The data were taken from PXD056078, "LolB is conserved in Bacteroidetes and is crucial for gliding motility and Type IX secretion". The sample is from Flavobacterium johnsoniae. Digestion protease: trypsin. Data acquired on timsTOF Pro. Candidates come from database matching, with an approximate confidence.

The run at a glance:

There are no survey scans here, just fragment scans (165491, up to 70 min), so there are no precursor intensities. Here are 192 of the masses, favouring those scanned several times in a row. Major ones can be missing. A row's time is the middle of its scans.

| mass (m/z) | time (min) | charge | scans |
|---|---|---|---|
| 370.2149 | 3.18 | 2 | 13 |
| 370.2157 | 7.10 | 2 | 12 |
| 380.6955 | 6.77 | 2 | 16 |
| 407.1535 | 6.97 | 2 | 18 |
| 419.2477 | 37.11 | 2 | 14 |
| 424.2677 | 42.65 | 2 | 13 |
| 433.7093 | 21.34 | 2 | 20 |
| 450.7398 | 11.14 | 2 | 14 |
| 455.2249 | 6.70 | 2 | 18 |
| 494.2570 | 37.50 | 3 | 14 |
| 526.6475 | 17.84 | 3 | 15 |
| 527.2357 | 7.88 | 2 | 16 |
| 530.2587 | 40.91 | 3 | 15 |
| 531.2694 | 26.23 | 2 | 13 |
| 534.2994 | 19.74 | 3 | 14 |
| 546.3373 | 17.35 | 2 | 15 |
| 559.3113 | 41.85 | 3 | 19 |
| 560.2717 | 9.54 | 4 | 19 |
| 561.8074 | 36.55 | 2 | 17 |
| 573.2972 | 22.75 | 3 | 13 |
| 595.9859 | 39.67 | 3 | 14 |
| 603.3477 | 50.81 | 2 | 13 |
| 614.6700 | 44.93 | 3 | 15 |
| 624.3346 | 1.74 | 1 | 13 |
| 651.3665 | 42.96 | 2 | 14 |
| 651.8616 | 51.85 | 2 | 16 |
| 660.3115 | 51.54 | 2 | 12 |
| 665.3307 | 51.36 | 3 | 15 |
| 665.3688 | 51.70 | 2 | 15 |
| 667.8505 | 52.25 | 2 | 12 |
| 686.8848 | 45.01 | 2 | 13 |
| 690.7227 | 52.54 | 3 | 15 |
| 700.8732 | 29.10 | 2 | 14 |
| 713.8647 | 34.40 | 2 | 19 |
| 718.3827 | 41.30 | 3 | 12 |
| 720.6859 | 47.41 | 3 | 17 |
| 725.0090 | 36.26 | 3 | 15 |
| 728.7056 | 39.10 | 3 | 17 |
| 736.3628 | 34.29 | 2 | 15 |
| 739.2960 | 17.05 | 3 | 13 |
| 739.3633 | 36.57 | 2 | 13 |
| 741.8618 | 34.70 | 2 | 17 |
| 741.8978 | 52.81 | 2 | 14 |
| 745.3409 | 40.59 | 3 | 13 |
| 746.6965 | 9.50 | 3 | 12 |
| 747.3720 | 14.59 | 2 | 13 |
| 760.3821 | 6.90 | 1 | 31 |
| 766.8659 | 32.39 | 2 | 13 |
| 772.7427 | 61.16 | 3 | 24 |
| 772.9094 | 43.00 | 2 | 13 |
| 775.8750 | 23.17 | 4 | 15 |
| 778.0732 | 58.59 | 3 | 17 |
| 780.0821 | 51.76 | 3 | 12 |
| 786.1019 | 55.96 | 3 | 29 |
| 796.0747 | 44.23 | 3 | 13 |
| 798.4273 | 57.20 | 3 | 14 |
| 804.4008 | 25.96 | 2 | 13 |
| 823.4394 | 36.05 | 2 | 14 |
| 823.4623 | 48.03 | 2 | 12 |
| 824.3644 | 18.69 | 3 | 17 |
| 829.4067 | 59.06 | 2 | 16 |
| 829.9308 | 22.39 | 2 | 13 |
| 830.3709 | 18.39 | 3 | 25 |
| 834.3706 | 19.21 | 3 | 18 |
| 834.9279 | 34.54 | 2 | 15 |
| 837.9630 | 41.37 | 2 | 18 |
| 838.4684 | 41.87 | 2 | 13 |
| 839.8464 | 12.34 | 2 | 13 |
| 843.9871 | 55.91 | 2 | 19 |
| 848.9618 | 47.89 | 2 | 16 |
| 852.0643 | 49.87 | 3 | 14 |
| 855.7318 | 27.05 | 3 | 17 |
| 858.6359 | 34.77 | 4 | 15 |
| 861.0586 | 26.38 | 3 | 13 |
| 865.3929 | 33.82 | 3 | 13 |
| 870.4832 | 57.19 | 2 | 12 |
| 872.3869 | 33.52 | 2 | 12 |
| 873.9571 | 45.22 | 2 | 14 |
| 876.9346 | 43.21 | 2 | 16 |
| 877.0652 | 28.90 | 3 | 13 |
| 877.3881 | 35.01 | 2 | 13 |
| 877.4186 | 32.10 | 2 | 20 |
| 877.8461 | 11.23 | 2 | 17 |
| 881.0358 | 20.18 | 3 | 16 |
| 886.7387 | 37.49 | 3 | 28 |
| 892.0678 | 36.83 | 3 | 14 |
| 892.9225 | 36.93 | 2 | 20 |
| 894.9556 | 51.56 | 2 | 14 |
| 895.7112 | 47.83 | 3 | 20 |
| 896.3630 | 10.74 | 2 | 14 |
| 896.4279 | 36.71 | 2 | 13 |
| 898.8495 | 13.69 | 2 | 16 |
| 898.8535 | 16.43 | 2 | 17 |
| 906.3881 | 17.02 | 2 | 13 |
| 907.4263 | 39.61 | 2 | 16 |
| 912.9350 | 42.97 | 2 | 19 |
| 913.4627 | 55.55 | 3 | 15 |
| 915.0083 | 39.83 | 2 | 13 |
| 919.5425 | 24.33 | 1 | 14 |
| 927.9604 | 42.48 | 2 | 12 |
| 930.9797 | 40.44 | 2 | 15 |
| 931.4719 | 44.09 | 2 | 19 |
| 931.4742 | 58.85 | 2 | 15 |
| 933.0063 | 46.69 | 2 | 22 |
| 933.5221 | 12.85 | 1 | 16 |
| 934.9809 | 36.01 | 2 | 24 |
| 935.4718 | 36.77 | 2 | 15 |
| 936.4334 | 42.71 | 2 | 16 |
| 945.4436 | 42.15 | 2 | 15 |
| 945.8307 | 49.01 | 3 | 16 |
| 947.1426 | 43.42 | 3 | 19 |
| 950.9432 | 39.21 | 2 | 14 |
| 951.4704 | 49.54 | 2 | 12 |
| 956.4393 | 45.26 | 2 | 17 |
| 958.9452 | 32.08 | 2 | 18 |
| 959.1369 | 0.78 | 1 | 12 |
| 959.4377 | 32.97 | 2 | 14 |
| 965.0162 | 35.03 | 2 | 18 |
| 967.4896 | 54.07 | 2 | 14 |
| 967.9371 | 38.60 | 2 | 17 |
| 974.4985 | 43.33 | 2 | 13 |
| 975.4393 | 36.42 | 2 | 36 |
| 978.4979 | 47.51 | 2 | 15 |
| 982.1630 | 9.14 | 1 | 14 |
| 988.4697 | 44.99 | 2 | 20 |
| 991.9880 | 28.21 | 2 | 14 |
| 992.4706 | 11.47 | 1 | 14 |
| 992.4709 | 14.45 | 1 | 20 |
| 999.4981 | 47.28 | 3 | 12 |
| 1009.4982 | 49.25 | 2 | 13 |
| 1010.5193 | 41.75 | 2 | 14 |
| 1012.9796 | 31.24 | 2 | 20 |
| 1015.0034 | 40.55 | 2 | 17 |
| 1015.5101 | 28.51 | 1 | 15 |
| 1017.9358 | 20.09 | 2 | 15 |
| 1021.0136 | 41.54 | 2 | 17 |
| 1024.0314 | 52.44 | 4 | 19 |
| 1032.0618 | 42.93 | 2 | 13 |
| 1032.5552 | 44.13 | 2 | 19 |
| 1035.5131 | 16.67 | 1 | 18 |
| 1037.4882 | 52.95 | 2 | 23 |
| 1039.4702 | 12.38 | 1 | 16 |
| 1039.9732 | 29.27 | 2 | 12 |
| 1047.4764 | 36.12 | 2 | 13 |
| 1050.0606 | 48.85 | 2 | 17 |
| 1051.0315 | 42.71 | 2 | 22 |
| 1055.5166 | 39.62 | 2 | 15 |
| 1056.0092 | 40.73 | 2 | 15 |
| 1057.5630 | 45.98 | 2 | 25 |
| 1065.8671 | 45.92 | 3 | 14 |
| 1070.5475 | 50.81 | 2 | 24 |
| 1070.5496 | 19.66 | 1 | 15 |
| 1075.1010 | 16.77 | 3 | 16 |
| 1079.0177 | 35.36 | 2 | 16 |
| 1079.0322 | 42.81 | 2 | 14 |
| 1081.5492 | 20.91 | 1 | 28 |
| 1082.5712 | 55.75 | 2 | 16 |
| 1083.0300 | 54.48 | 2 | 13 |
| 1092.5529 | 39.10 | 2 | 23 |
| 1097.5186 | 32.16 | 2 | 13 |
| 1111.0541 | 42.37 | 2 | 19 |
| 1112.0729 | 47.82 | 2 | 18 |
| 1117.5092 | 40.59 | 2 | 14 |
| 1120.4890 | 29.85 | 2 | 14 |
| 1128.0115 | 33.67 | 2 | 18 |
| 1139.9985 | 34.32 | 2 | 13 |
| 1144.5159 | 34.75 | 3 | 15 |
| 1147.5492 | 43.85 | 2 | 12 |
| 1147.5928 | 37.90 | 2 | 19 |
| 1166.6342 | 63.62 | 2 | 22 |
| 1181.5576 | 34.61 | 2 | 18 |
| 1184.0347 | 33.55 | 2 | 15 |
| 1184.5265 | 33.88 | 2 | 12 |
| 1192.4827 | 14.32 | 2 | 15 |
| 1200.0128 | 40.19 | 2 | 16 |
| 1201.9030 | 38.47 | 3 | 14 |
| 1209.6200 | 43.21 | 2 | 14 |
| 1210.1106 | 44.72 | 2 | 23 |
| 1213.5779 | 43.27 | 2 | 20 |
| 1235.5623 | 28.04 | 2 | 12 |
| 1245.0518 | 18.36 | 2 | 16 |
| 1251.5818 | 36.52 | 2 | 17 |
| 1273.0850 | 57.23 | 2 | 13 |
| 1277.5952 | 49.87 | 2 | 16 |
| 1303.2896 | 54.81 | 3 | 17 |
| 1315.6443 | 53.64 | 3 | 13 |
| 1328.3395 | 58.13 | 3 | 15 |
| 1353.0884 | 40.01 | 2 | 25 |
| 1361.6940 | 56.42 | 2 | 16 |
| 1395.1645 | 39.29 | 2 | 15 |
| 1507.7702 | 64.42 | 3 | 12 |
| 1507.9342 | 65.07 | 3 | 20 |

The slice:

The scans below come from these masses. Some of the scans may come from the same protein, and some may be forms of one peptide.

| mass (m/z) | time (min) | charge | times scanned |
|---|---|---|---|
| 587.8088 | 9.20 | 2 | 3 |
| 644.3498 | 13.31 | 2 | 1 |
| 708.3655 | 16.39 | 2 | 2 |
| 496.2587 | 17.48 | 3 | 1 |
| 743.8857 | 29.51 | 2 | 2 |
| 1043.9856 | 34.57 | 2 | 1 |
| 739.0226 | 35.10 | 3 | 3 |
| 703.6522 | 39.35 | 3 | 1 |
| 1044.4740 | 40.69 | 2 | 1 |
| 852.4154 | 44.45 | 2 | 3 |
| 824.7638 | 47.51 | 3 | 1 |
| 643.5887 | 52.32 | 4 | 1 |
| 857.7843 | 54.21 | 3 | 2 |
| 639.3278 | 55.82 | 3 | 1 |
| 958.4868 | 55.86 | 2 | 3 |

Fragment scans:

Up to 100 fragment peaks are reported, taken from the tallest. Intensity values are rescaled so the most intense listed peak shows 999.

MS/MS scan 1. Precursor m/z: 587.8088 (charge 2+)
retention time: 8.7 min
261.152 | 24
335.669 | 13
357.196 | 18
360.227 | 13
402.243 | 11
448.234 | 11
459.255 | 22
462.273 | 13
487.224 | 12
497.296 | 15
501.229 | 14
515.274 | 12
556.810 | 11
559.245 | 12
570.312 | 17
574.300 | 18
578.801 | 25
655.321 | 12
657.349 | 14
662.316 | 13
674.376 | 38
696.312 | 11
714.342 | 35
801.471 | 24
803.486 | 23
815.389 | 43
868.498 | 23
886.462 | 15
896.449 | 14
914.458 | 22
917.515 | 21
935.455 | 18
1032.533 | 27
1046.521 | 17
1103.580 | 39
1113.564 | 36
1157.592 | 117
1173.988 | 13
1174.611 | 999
Assignment: AADDKNVTVNK
Confidence in the match: almost certain
Peak annotations: parent at 1174.611, b8 at 815.389, y10 at 1103.580, y6 at 674.376, b7 at 714.342, y9 at 1032.533, parent-H2O^2+ at 578.801, y2 at 261.152, y8^2+ at 459.255, b9 at 914.458, y8 at 917.515, a9 at 886.462, b9-H2O at 896.449, b5 at 501.229, y6-NH3 at 657.349, y3 at 360.227

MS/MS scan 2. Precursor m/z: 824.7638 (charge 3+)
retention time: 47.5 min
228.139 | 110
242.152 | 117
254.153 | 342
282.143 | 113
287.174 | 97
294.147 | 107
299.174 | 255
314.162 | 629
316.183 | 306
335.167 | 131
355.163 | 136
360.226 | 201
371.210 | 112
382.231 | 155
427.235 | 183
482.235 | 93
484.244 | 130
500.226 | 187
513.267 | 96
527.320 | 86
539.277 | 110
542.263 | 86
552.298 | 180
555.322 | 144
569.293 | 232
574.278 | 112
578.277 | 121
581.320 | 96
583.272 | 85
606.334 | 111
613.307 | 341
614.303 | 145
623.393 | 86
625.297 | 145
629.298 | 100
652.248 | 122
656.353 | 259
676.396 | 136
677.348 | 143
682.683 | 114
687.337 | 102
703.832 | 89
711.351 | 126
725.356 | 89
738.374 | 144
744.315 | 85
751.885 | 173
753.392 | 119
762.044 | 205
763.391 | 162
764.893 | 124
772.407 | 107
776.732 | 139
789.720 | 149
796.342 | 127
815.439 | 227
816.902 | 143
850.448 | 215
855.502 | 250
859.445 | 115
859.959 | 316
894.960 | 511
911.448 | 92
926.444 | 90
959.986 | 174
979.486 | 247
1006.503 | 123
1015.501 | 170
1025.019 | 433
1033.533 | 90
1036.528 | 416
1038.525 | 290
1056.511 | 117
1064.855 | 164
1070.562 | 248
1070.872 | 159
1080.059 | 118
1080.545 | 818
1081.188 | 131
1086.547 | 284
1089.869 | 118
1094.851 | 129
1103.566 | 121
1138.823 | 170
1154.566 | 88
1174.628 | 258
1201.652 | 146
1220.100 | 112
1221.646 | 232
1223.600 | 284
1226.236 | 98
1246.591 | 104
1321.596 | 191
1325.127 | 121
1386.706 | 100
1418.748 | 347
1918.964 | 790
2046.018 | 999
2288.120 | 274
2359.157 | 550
Assignment: IAELQEAADLMLAADDKNVTVNK
Confidence in the match: almost certain
Peak annotations: y19 at 2046.018, y22 at 2359.157, y17^2+ at 894.960, b10-H2O at 1036.528, y13 at 1418.748, y10-NH3 at 1086.547, y21 at 2288.120, y11 at 1174.628, y16-H2O^2+ at 850.448, y3 at 360.226, y10^2+ at 552.298, y9-NH3 at 1015.501, y21^3+ at 763.391, b5 at 555.322, b7-NH3 at 738.374, b19^2+ at 1006.503, y10 at 1103.566, y20^2+ at 1080.059, y16^2+ at 859.445, b22-H2O^2+ at 1154.566, a5 at 527.320

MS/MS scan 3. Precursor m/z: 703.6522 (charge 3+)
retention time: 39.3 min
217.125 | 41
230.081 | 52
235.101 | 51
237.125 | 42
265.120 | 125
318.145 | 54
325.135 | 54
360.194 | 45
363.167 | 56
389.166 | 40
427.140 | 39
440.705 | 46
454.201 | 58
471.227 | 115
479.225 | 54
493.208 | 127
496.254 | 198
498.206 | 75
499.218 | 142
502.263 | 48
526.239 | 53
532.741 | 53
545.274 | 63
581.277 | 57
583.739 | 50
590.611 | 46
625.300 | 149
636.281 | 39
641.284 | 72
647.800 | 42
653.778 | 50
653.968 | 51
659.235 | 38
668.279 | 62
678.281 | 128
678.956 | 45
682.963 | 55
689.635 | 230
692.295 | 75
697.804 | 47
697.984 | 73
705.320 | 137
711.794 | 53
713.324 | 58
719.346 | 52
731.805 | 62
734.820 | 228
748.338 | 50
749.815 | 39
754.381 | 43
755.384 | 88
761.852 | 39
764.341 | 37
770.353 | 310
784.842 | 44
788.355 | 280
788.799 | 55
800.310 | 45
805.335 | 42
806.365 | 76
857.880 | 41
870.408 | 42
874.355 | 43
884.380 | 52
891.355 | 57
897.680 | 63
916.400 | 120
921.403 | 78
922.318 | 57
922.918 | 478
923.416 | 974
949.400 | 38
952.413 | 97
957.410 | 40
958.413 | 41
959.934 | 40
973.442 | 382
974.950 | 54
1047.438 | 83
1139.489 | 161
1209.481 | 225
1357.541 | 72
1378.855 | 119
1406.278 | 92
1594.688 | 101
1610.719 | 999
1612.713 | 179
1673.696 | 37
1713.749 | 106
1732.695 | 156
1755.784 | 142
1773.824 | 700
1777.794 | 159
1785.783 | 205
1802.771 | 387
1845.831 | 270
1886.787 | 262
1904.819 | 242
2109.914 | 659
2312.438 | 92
Assignment: no peptide assigned

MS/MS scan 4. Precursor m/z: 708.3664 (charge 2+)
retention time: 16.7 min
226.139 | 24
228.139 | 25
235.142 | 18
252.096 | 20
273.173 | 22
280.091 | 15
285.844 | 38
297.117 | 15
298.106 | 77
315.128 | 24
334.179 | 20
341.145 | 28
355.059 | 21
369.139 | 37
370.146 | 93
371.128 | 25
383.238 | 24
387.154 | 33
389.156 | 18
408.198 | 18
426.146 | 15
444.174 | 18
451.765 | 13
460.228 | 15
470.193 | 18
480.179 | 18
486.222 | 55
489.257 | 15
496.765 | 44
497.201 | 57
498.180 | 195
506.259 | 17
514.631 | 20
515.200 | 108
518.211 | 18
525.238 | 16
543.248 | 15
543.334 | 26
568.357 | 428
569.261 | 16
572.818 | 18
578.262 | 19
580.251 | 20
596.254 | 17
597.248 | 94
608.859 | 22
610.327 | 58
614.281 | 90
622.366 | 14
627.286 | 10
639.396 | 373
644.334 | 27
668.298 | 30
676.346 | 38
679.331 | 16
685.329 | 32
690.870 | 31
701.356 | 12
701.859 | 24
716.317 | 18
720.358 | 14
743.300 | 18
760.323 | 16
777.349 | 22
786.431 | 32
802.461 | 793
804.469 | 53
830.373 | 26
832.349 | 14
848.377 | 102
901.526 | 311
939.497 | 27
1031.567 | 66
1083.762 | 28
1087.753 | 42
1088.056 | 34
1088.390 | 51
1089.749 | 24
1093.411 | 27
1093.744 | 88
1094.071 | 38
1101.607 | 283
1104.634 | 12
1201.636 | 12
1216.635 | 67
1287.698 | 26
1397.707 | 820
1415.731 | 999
Assignment: QADAEVYAPAKPR
Confidence in the match: almost certain
Peak annotations: parent at 1415.731, y7 at 802.461, y5 at 568.357, y6 at 639.396, y8 at 901.526, y10 at 1101.607, b5-NH3 at 498.180, b5 at 515.200, b8 at 848.377, b6-NH3 at 597.248, b6 at 614.281, b3-NH3 at 298.106, y11 at 1216.635, b5-H2O at 497.201, b4-NH3 at 369.139, internal-ADAE at 387.154, y12^2+ at 644.334, b8-H2O at 830.373, b3 at 315.128, y3-NH3 at 383.238, b7 at 777.349, internal-VYA at 334.179, b7-NH3 at 760.323, b3-H2O at 297.117, y6-NH3 at 622.366

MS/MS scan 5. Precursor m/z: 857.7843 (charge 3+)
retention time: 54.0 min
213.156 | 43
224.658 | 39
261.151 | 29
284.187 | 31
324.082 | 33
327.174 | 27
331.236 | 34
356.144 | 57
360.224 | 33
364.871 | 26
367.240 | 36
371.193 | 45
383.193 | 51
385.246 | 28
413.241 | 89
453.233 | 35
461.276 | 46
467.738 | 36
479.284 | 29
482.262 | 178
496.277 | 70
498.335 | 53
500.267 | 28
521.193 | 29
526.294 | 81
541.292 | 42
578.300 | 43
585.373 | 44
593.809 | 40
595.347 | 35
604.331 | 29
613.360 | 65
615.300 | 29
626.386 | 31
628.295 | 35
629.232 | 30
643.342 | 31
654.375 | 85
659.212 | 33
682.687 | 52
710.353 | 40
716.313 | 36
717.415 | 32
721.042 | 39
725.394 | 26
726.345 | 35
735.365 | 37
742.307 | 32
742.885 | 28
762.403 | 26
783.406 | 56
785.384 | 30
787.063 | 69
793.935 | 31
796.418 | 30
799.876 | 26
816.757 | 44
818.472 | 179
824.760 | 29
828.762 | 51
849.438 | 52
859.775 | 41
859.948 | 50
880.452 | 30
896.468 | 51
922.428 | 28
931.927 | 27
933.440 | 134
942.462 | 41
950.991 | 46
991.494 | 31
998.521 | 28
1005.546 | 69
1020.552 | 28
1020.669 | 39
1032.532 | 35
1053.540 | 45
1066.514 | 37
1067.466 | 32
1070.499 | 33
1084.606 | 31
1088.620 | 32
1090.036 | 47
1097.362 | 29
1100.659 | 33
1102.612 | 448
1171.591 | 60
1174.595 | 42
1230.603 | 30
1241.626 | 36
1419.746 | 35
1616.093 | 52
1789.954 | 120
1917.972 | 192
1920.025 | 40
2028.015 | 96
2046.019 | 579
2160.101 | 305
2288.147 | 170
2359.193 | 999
Against scan 2, this peptide measures about 99.06 Da heavier. Recurring here: scan 2's y3, y19, y21 and y22. Shifted by that mass: scan 2's b5 to 654.375 (b6 here).
Assignment: VIAELQEAADLMLAADDKNVTVNK
Confidence in the match: highly likely
Peak annotations: y22 at 2359.193, y19 at 2046.019, y18 at 1917.972, y21 at 2288.147, y19-H2O at 2028.015, b4 at 413.241, b6 at 654.375, y22^3+ at 787.063, y22-NH3^2+ at 1171.591, y4 at 461.276, internal-ELQ at 371.193, b2 at 213.156, y11 at 1174.595, y9 at 1032.532, y3 at 360.224, a6 at 626.386, y2 at 261.151, y23^3+ at 824.760, a4 at 385.246

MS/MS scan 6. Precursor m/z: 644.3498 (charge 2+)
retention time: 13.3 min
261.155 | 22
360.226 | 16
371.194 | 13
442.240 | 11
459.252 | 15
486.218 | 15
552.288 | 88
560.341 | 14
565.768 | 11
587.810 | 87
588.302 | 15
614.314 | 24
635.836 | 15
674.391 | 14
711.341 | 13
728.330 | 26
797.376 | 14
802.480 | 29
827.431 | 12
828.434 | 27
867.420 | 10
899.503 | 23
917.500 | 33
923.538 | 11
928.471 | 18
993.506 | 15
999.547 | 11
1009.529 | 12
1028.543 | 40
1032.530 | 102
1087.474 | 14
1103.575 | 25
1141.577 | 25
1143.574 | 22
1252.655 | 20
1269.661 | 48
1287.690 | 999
Compared with scan 1, this peptide measures about 113.08 Da heavier. Shared peaks include scan 1's y2, y3, y6, y8, y8^2+, y9 and y10. Moved by the same mass: that scan's b5 to 614.314 (b6 here), b7 to 827.431 (b8 here), b8 to 928.471 (b9 here).
Assignment: LAADDKNVTVNK
Confidence in the match: almost certain
Peak annotations: parent at 1287.690, y9 at 1032.530, y10^2+ at 552.288, y11^2+ at 587.810, y8 at 917.500, y7 at 802.480, y10 at 1103.575, b11 at 1141.577, b6 at 614.314, y8-H2O at 899.503, y2 at 261.155, b9 at 928.471, y3 at 360.226, b5 at 486.218, y8^2+ at 459.252, parent-NH3^2+ at 635.836, y5 at 560.341, y6 at 674.391, b7-NH3 at 711.341, b4 at 371.194, b8 at 827.431, b10-H2O at 1009.529

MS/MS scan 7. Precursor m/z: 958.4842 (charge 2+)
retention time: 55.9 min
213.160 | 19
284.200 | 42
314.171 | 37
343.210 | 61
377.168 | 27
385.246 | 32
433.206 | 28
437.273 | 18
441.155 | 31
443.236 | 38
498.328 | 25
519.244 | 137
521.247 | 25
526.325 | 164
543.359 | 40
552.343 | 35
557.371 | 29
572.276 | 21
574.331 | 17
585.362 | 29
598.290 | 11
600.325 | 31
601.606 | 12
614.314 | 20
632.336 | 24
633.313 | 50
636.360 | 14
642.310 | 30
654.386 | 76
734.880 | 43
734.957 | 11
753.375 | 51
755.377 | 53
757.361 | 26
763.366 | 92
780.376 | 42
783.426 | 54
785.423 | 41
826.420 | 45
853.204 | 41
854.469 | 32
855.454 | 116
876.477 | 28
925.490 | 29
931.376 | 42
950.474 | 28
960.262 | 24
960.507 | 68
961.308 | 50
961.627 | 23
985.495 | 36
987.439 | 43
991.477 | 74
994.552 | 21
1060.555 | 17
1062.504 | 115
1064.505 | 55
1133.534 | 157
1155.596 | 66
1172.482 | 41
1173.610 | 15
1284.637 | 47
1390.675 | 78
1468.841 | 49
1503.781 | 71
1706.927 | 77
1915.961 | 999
Assignment: VIAELQEAADLMLAADDK
Confidence in the match: almost certain
Peak annotations: parent at 1915.961, b5 at 526.325, y11 at 1133.534, y5 at 519.244, y10 at 1062.504, y7 at 763.366, y13 at 1390.675, b6 at 654.386, y9 at 991.477, b7 at 783.426, b12 at 1284.637, b3 at 284.200, internal-IAE at 314.171, b8 at 854.469, b9 at 925.490, y3 at 377.168, a5 at 498.328, y6 at 632.336, y6-H2O at 614.314, b2 at 213.160, b6-H2O at 636.360

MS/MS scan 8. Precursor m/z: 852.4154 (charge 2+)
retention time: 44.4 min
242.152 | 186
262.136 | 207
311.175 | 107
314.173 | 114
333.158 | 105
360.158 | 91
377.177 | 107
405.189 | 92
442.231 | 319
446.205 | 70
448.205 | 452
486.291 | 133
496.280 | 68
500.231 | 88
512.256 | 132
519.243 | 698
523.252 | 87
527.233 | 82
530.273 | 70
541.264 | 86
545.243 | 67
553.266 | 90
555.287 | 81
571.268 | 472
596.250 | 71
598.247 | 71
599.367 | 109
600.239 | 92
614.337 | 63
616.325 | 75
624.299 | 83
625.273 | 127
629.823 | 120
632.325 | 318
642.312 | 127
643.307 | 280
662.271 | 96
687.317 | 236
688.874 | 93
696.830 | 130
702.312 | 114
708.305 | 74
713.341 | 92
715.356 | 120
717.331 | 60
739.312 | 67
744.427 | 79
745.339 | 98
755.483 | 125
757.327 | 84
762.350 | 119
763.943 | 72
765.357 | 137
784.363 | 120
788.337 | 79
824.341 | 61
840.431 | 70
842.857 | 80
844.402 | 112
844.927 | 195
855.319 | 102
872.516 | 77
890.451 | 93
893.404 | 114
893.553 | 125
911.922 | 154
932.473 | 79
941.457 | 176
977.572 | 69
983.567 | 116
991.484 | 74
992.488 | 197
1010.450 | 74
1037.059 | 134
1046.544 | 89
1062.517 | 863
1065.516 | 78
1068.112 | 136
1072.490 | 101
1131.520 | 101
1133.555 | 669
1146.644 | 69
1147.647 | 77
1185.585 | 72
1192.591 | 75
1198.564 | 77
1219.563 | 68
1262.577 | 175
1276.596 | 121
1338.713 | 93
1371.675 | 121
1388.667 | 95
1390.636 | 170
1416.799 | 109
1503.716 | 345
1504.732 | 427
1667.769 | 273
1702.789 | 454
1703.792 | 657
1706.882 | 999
Compared with scan 7, this peptide measures about 212.14 Da lighter. Recurring here: that scan's y5, y6, y9, y10 and y11. Moved by the same mass: scan 7's b9 to 713.341 (b7 here), b12 to 1072.490 (b10 here).
Assignment: AELQEAADLMLAADDK
Confidence in the match: almost certain
Peak annotations: y10 at 1062.517, y5 at 519.243, y11 at 1133.555, b5 at 571.268, y4 at 448.205, y14 isotope at 1504.732, y14 at 1503.716, b4 at 442.231, y6 at 632.325, y13-NH3^2+ at 687.317, y2 at 262.136, b9 at 941.457, y12 at 1262.577, y13 at 1390.636, b6-NH3 at 625.273, b6 at 642.312, b3 at 314.173, b10 at 1072.490, b7 at 713.341, internal-DLM at 360.158, b5-H2O at 553.266, y10-NH3^2+ at 523.252, b6-H2O at 624.299, y9 at 991.484, b11 at 1185.585

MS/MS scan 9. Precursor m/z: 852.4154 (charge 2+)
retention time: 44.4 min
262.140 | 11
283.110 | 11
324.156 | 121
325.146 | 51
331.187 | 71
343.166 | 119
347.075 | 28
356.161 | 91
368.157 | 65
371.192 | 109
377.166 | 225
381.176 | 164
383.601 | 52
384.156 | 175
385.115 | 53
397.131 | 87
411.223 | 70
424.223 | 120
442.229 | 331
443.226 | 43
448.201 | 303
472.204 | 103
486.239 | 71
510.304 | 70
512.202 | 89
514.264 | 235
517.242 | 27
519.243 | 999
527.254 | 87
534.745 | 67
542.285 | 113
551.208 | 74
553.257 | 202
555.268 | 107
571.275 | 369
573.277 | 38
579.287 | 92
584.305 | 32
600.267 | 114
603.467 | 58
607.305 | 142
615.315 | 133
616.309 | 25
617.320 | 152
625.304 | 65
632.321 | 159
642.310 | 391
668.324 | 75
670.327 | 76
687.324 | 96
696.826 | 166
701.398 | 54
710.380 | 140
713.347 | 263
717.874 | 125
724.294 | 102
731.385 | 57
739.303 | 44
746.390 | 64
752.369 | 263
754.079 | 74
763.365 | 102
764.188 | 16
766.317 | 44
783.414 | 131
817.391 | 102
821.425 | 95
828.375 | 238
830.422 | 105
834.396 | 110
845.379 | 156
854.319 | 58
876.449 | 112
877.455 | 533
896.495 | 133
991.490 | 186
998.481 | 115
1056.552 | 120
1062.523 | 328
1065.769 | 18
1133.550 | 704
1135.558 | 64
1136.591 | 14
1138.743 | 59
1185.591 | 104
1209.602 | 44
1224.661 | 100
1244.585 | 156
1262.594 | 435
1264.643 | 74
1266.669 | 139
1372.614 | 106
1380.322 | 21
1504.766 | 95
The same precursor as scan 8 and at about the same time. The peaks in common include that scan's y2, y4, y5, y6, y9, y10, y11 and y12.
Assignment: AELQEAADLMLAADDK
Confidence in the match: almost certain
Peak annotations: y5 at 519.243, y11 at 1133.550, y12 at 1262.594, b6 at 642.310, b5 at 571.275, b4 at 442.229, y10 at 1062.523, y4 at 448.201, b7 at 713.347, y14^2+ at 752.369, b8 at 828.375, y3 at 377.166, b5-H2O at 553.257, y9 at 991.490, y6 at 632.321, y12-H2O at 1244.585, b4-H2O at 424.223, y8 at 876.449, internal-ELQ at 371.192, b11 at 1185.591, y7 at 763.365, y13-NH3^2+ at 687.324, y2 at 262.140

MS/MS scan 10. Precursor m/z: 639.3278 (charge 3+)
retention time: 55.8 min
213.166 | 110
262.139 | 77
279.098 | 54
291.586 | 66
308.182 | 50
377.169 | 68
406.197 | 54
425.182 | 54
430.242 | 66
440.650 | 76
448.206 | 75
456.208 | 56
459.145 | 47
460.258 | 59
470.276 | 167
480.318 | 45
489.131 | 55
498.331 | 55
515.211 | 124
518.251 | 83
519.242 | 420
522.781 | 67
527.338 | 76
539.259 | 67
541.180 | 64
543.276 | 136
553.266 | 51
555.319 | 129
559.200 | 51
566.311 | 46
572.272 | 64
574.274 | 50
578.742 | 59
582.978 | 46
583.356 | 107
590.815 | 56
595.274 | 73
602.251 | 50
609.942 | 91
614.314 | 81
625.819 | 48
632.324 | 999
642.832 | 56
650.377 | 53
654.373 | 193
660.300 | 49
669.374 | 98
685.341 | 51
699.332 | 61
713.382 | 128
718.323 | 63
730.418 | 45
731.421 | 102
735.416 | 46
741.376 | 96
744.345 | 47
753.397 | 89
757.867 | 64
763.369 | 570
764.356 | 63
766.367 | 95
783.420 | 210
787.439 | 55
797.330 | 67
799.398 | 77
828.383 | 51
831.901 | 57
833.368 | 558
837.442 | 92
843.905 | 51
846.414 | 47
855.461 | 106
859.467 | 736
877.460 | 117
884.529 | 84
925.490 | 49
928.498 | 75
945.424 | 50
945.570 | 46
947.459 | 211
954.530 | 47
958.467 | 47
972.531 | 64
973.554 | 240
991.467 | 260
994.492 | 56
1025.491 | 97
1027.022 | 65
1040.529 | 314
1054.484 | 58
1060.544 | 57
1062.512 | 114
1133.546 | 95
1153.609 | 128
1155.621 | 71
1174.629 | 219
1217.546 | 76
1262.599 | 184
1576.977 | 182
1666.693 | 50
Same neutral mass as scan 7, at another charge and at about the same time. Recurring here: that scan's b9, y3, y5, y6, y7, y9, y10 and y11.
Assignment: VIAELQEAADLMLAADDK
Confidence in the match: almost certain
Peak annotations: y6 at 632.324, y7 at 763.369, y5 at 519.242, b10 at 1040.529, y9 at 991.467, b7 at 783.420, b6 at 654.373, y12 at 1262.599, b11 at 1153.609, y10 at 1062.512, y11 at 1133.546, b8-NH3 at 837.442, y6-H2O at 614.314, y2 at 262.139, y4 at 448.206, y3 at 377.169, y16-NH3^2+ at 843.905, b9 at 925.490

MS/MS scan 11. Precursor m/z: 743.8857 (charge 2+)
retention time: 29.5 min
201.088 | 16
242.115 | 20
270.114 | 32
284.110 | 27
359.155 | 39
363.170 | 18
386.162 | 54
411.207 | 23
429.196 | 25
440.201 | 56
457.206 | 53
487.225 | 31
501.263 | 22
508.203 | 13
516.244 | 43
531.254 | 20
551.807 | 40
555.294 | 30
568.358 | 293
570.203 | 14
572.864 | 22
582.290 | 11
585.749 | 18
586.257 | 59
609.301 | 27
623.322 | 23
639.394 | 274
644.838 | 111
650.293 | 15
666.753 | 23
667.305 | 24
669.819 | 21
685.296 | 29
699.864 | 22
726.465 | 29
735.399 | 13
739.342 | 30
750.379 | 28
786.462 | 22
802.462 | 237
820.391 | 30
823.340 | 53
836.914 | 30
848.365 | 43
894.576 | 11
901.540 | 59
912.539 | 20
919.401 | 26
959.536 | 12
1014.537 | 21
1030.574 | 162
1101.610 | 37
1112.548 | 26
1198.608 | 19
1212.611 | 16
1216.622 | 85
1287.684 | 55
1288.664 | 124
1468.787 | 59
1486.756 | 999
Against scan 4, the neutral mass is about 71.04 Da heavier. Recurring here: scan 4's y5, y6, y7, y8, y10 and y11. Moved by the same mass: that scan's b3 to 386.162 (b4 here), b8 to 919.401 (b9 here).
Assignment: AQADAEVYAPAKPR
Confidence in the match: almost certain
Peak annotations: y5 at 568.358, y6 at 639.394, y7 at 802.462, y9 at 1030.574, y11 at 1216.622, b6 at 586.257, y8 at 901.540, y12 at 1287.684, b4 at 386.162, b5 at 457.206, b8 at 848.365, y10 at 1101.610, a8 at 820.391, b9 at 919.401, b7-H2O at 667.305, y13-NH3^2+ at 699.864, y11-H2O at 1198.608

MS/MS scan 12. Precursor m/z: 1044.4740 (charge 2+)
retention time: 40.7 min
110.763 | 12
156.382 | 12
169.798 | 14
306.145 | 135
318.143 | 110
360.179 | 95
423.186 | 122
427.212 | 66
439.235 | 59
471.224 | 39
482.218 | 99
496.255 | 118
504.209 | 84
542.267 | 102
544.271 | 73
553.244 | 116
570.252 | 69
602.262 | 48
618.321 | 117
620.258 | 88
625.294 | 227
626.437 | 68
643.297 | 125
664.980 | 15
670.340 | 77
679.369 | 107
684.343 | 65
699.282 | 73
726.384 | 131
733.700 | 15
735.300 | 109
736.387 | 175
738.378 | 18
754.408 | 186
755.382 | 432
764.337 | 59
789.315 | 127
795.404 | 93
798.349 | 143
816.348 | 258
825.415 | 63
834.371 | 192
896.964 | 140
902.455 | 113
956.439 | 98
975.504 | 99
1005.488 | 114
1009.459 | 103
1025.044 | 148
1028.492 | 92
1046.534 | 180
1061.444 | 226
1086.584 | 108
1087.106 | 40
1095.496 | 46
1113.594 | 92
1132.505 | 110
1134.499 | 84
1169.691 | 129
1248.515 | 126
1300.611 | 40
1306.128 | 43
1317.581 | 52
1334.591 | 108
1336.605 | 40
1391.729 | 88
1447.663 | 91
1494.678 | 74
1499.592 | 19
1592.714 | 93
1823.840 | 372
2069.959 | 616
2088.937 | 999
Assignment: YTAYAALSN(+0.98)AC(+57.02)LYEGTYR
Confidence in the match: almost certain
Peak annotations: y16 at 1823.840, y5 at 625.294, y4 at 496.255, b3-H2O at 318.143, y9 at 1132.505, y11 at 1334.591, b10-H2O at 1009.459, a5 at 542.267, b9 at 956.439, b14 at 1592.714, y12 at 1447.663, b5 at 570.252, y3 at 439.235, b12 at 1300.611

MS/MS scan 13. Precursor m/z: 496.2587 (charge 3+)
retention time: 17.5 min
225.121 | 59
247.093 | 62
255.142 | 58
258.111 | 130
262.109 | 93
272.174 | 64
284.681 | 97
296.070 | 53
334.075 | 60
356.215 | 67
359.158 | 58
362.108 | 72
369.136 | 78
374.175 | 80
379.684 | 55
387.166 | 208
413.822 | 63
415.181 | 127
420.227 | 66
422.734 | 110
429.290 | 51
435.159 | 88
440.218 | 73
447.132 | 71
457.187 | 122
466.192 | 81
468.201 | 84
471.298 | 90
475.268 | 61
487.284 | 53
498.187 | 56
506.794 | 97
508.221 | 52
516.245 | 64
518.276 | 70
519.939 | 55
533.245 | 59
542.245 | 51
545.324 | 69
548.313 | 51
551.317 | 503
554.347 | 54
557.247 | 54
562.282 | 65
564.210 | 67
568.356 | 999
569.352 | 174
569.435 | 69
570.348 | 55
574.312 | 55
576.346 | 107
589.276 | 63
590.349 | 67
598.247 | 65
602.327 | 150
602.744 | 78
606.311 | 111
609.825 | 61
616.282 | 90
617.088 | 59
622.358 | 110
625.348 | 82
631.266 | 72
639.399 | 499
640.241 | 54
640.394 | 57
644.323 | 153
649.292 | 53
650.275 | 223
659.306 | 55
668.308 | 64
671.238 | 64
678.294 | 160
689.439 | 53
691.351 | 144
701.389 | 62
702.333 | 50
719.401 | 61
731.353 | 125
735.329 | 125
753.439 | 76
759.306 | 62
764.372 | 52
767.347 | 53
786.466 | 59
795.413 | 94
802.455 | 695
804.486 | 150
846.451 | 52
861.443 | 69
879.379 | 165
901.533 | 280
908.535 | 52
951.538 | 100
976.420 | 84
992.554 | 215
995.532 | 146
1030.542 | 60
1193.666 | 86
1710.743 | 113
Same neutral mass as scan 11, at another charge, but 12 min earlier. Recurring here: that scan's y5, y6, y7 and y8.
Assignment: AQADAEVYAPAKPR
Confidence in the match: almost certain
Peak annotations: y5 at 568.356, y7 at 802.455, y10^2+ at 551.317, y6 at 639.399, y8 at 901.533, internal-ADA at 258.111, internal-DAEV at 415.181, y6-NH3 at 622.358, y5^2+ at 284.681, y4 at 471.298, b4-NH3 at 369.136, y2 at 272.174, y2-NH3 at 255.142

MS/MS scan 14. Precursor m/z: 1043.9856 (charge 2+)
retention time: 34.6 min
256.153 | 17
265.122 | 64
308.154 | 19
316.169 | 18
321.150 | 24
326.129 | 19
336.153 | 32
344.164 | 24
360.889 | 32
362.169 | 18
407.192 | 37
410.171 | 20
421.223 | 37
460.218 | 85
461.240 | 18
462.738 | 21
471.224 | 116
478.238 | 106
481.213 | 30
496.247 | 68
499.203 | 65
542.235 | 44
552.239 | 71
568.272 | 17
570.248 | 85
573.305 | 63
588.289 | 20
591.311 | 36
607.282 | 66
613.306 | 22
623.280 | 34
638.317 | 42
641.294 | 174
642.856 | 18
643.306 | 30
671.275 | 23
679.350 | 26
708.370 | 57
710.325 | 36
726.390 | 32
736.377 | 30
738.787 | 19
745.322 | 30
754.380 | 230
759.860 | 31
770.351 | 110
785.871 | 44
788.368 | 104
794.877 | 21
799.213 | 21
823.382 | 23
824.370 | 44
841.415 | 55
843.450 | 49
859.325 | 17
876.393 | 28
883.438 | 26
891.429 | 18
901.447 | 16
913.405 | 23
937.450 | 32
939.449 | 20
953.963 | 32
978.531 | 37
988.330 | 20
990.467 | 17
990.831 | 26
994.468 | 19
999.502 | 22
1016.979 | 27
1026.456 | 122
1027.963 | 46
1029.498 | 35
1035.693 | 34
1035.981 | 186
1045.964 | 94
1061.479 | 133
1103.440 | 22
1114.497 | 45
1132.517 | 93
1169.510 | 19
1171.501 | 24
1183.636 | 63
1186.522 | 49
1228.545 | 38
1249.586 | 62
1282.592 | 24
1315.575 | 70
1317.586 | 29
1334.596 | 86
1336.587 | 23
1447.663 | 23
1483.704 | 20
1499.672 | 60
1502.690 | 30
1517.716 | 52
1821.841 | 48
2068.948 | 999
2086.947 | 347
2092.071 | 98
Relative to scan 12, the neutral mass is about 0.98 Da lighter. Recurring here: that scan's b5, y4 and y9.
Assignment: YTAYAALSNAC(+57.02)LYEGTYR
Confidence in the match: almost certain
Peak annotations: b7 at 754.380, b6 at 641.294, y8 at 1061.479, y6-H2O at 770.351, y4-H2O at 478.238, y6 at 788.368, y9 at 1132.517, b5 at 570.248, b5-H2O at 552.239, y11-H2O at 1315.575, y4 at 496.247, y5-H2O at 607.282, b2 at 265.122, y13-H2O at 1499.672, b8 at 841.415, y13 at 1517.716, b11 at 1186.522, y9-H2O at 1114.497, y14-H2O^2+ at 785.871, y10-H2O at 1228.545, internal-TAYA at 407.192, y3-H2O at 421.223, b6-H2O at 623.280, b3 at 336.153, b9-H2O at 937.450, a7 at 726.390, b4-H2O at 481.213, b7-H2O at 736.377, y15^2+ at 876.393, y7-H2O at 883.438, b12-NH3 at 1282.592, y2-NH3 at 321.150, y14^2+ at 794.877, b11-NH3 at 1169.510, y7 at 901.447

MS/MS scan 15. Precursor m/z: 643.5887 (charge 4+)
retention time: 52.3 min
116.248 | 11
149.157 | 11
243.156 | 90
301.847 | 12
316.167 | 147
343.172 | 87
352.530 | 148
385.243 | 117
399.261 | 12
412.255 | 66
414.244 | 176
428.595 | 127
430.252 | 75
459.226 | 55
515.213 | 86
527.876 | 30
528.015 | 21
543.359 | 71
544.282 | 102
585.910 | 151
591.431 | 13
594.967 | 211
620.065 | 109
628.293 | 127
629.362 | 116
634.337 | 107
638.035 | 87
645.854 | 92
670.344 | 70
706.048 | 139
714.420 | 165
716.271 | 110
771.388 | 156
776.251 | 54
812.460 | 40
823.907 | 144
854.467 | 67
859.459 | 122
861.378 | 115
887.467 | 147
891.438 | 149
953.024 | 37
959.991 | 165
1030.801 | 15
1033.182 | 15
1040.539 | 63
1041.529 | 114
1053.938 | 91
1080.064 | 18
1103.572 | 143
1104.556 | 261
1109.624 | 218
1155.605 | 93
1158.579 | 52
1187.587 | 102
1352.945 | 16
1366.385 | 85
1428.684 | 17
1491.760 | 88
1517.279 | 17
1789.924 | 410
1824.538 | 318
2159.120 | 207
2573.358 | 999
Relative to scan 2, the neutral mass is about 99.06 Da heavier. Recurring here: scan 2's y10, y16^2+ and y20^2+.
Assignment: VIAELQEAADLMLAADDKNVTVNK
Confidence in the match: about even
Peak annotations: y20 at 2159.120, y10 at 1103.572, y16^2+ at 859.459, b8 at 854.467, b10 at 1040.539, y20^2+ at 1080.064

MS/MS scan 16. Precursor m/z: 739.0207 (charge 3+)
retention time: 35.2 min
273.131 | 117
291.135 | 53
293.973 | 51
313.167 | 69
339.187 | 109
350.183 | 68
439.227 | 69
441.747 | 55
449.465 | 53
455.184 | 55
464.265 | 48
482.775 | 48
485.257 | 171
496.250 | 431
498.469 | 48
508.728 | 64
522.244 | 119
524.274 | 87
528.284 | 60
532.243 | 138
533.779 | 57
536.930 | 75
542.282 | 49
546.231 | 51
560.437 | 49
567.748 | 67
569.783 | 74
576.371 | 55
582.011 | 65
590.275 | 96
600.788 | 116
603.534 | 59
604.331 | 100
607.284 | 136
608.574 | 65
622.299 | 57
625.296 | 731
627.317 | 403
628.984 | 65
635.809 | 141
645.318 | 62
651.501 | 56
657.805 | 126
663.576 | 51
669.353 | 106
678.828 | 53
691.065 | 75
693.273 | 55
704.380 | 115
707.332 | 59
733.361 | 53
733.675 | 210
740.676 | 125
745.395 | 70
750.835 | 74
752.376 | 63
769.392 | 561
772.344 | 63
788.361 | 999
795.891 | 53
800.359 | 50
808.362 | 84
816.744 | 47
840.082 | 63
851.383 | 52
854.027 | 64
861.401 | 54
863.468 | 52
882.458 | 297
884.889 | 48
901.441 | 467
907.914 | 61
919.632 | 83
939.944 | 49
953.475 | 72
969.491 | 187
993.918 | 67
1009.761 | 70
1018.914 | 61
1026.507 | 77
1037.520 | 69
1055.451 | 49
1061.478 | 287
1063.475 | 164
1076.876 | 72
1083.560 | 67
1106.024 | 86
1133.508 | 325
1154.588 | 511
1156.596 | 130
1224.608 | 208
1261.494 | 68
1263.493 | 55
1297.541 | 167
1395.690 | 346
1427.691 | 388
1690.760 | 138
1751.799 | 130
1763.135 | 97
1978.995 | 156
Against scan 14, this peptide measures about 128.08 Da heavier. Recurring here: that scan's y4, y6, y7 and y8. Moved by the same mass: scan 14's b6 to 769.392 (b7 here), b7 to 882.458 (b8 here), b8 to 969.491 (b9 here).
Assignment: KYTAYAALSNAC(+57.02)LYEGTYR
Confidence in the match: almost certain
Peak annotations: y6 at 788.361, y5 at 625.296, b7 at 769.392, b11 at 1154.588, y7 at 901.441, y4 at 496.250, b5 at 627.317, b13 at 1427.691, b8 at 882.458, y8 at 1061.478, b9 at 969.491, b9^2+ at 485.257, y5-H2O at 607.284, y15 at 1751.799, b12^2+ at 657.805, y8-H2O^2+ at 522.244, y13-NH3^2+ at 750.835, y3 at 439.227, b10 at 1083.560, b7-NH3 at 752.376, b8^2+ at 441.747, b14^2+ at 795.891, b10^2+ at 542.282

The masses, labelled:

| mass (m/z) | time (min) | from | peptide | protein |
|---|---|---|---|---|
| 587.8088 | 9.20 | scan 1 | AADDKNVTVNK | RagB/SusD domain protein (A5FAF6) |
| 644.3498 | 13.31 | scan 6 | LAADDKNVTVNK | RagB/SusD domain protein (A5FAF6) |
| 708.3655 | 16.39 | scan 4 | QADAEVYAPAKPR | RagB/SusD domain protein (A5FAF6) |
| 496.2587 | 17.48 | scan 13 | AQADAEVYAPAKPR | RagB/SusD domain protein (A5FAF6) |
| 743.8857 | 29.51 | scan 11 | AQADAEVYAPAKPR | RagB/SusD domain protein (A5FAF6) |
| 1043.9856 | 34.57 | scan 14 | YTAYAALSNAC(+57.02)LYEGTYR | RagB/SusD domain protein (A5FAF6) |
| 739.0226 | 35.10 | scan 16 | KYTAYAALSNAC(+57.02)LYEGTYR | RagB/SusD domain protein (A5FAF6) |
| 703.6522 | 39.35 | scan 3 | not assigned | - |
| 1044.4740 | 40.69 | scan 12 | YTAYAALSN(+0.98)AC(+57.02)LYEGTYR | RagB/SusD domain protein (A5FAF6) |
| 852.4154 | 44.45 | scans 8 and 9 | AELQEAADLMLAADDK | RagB/SusD domain protein (A5FAF6) |
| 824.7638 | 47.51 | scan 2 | IAELQEAADLMLAADDKNVTVNK | RagB/SusD domain protein (A5FAF6) |
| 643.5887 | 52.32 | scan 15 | VIAELQEAADLMLAADDKNVTVNK (uncertain) | RagB/SusD domain protein (A5FAF6), if the peptide is right |
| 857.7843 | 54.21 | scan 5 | VIAELQEAADLMLAADDKNVTVNK | RagB/SusD domain protein (A5FAF6) |
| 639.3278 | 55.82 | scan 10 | VIAELQEAADLMLAADDK | RagB/SusD domain protein (A5FAF6) |
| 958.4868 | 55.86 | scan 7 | VIAELQEAADLMLAADDK | RagB/SusD domain protein (A5FAF6) |

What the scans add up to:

- Scans 1, 2, 4, 5, 6, 7, 8, 9, 10, 11, 12, 13, 14 and 16: 10 peptides of RagB/SusD domain protein (Fjoh_4815, A5FAF6). These scans cover residues 168-181 and 188-229 of its 577 residues. Scan 15 may belong here too.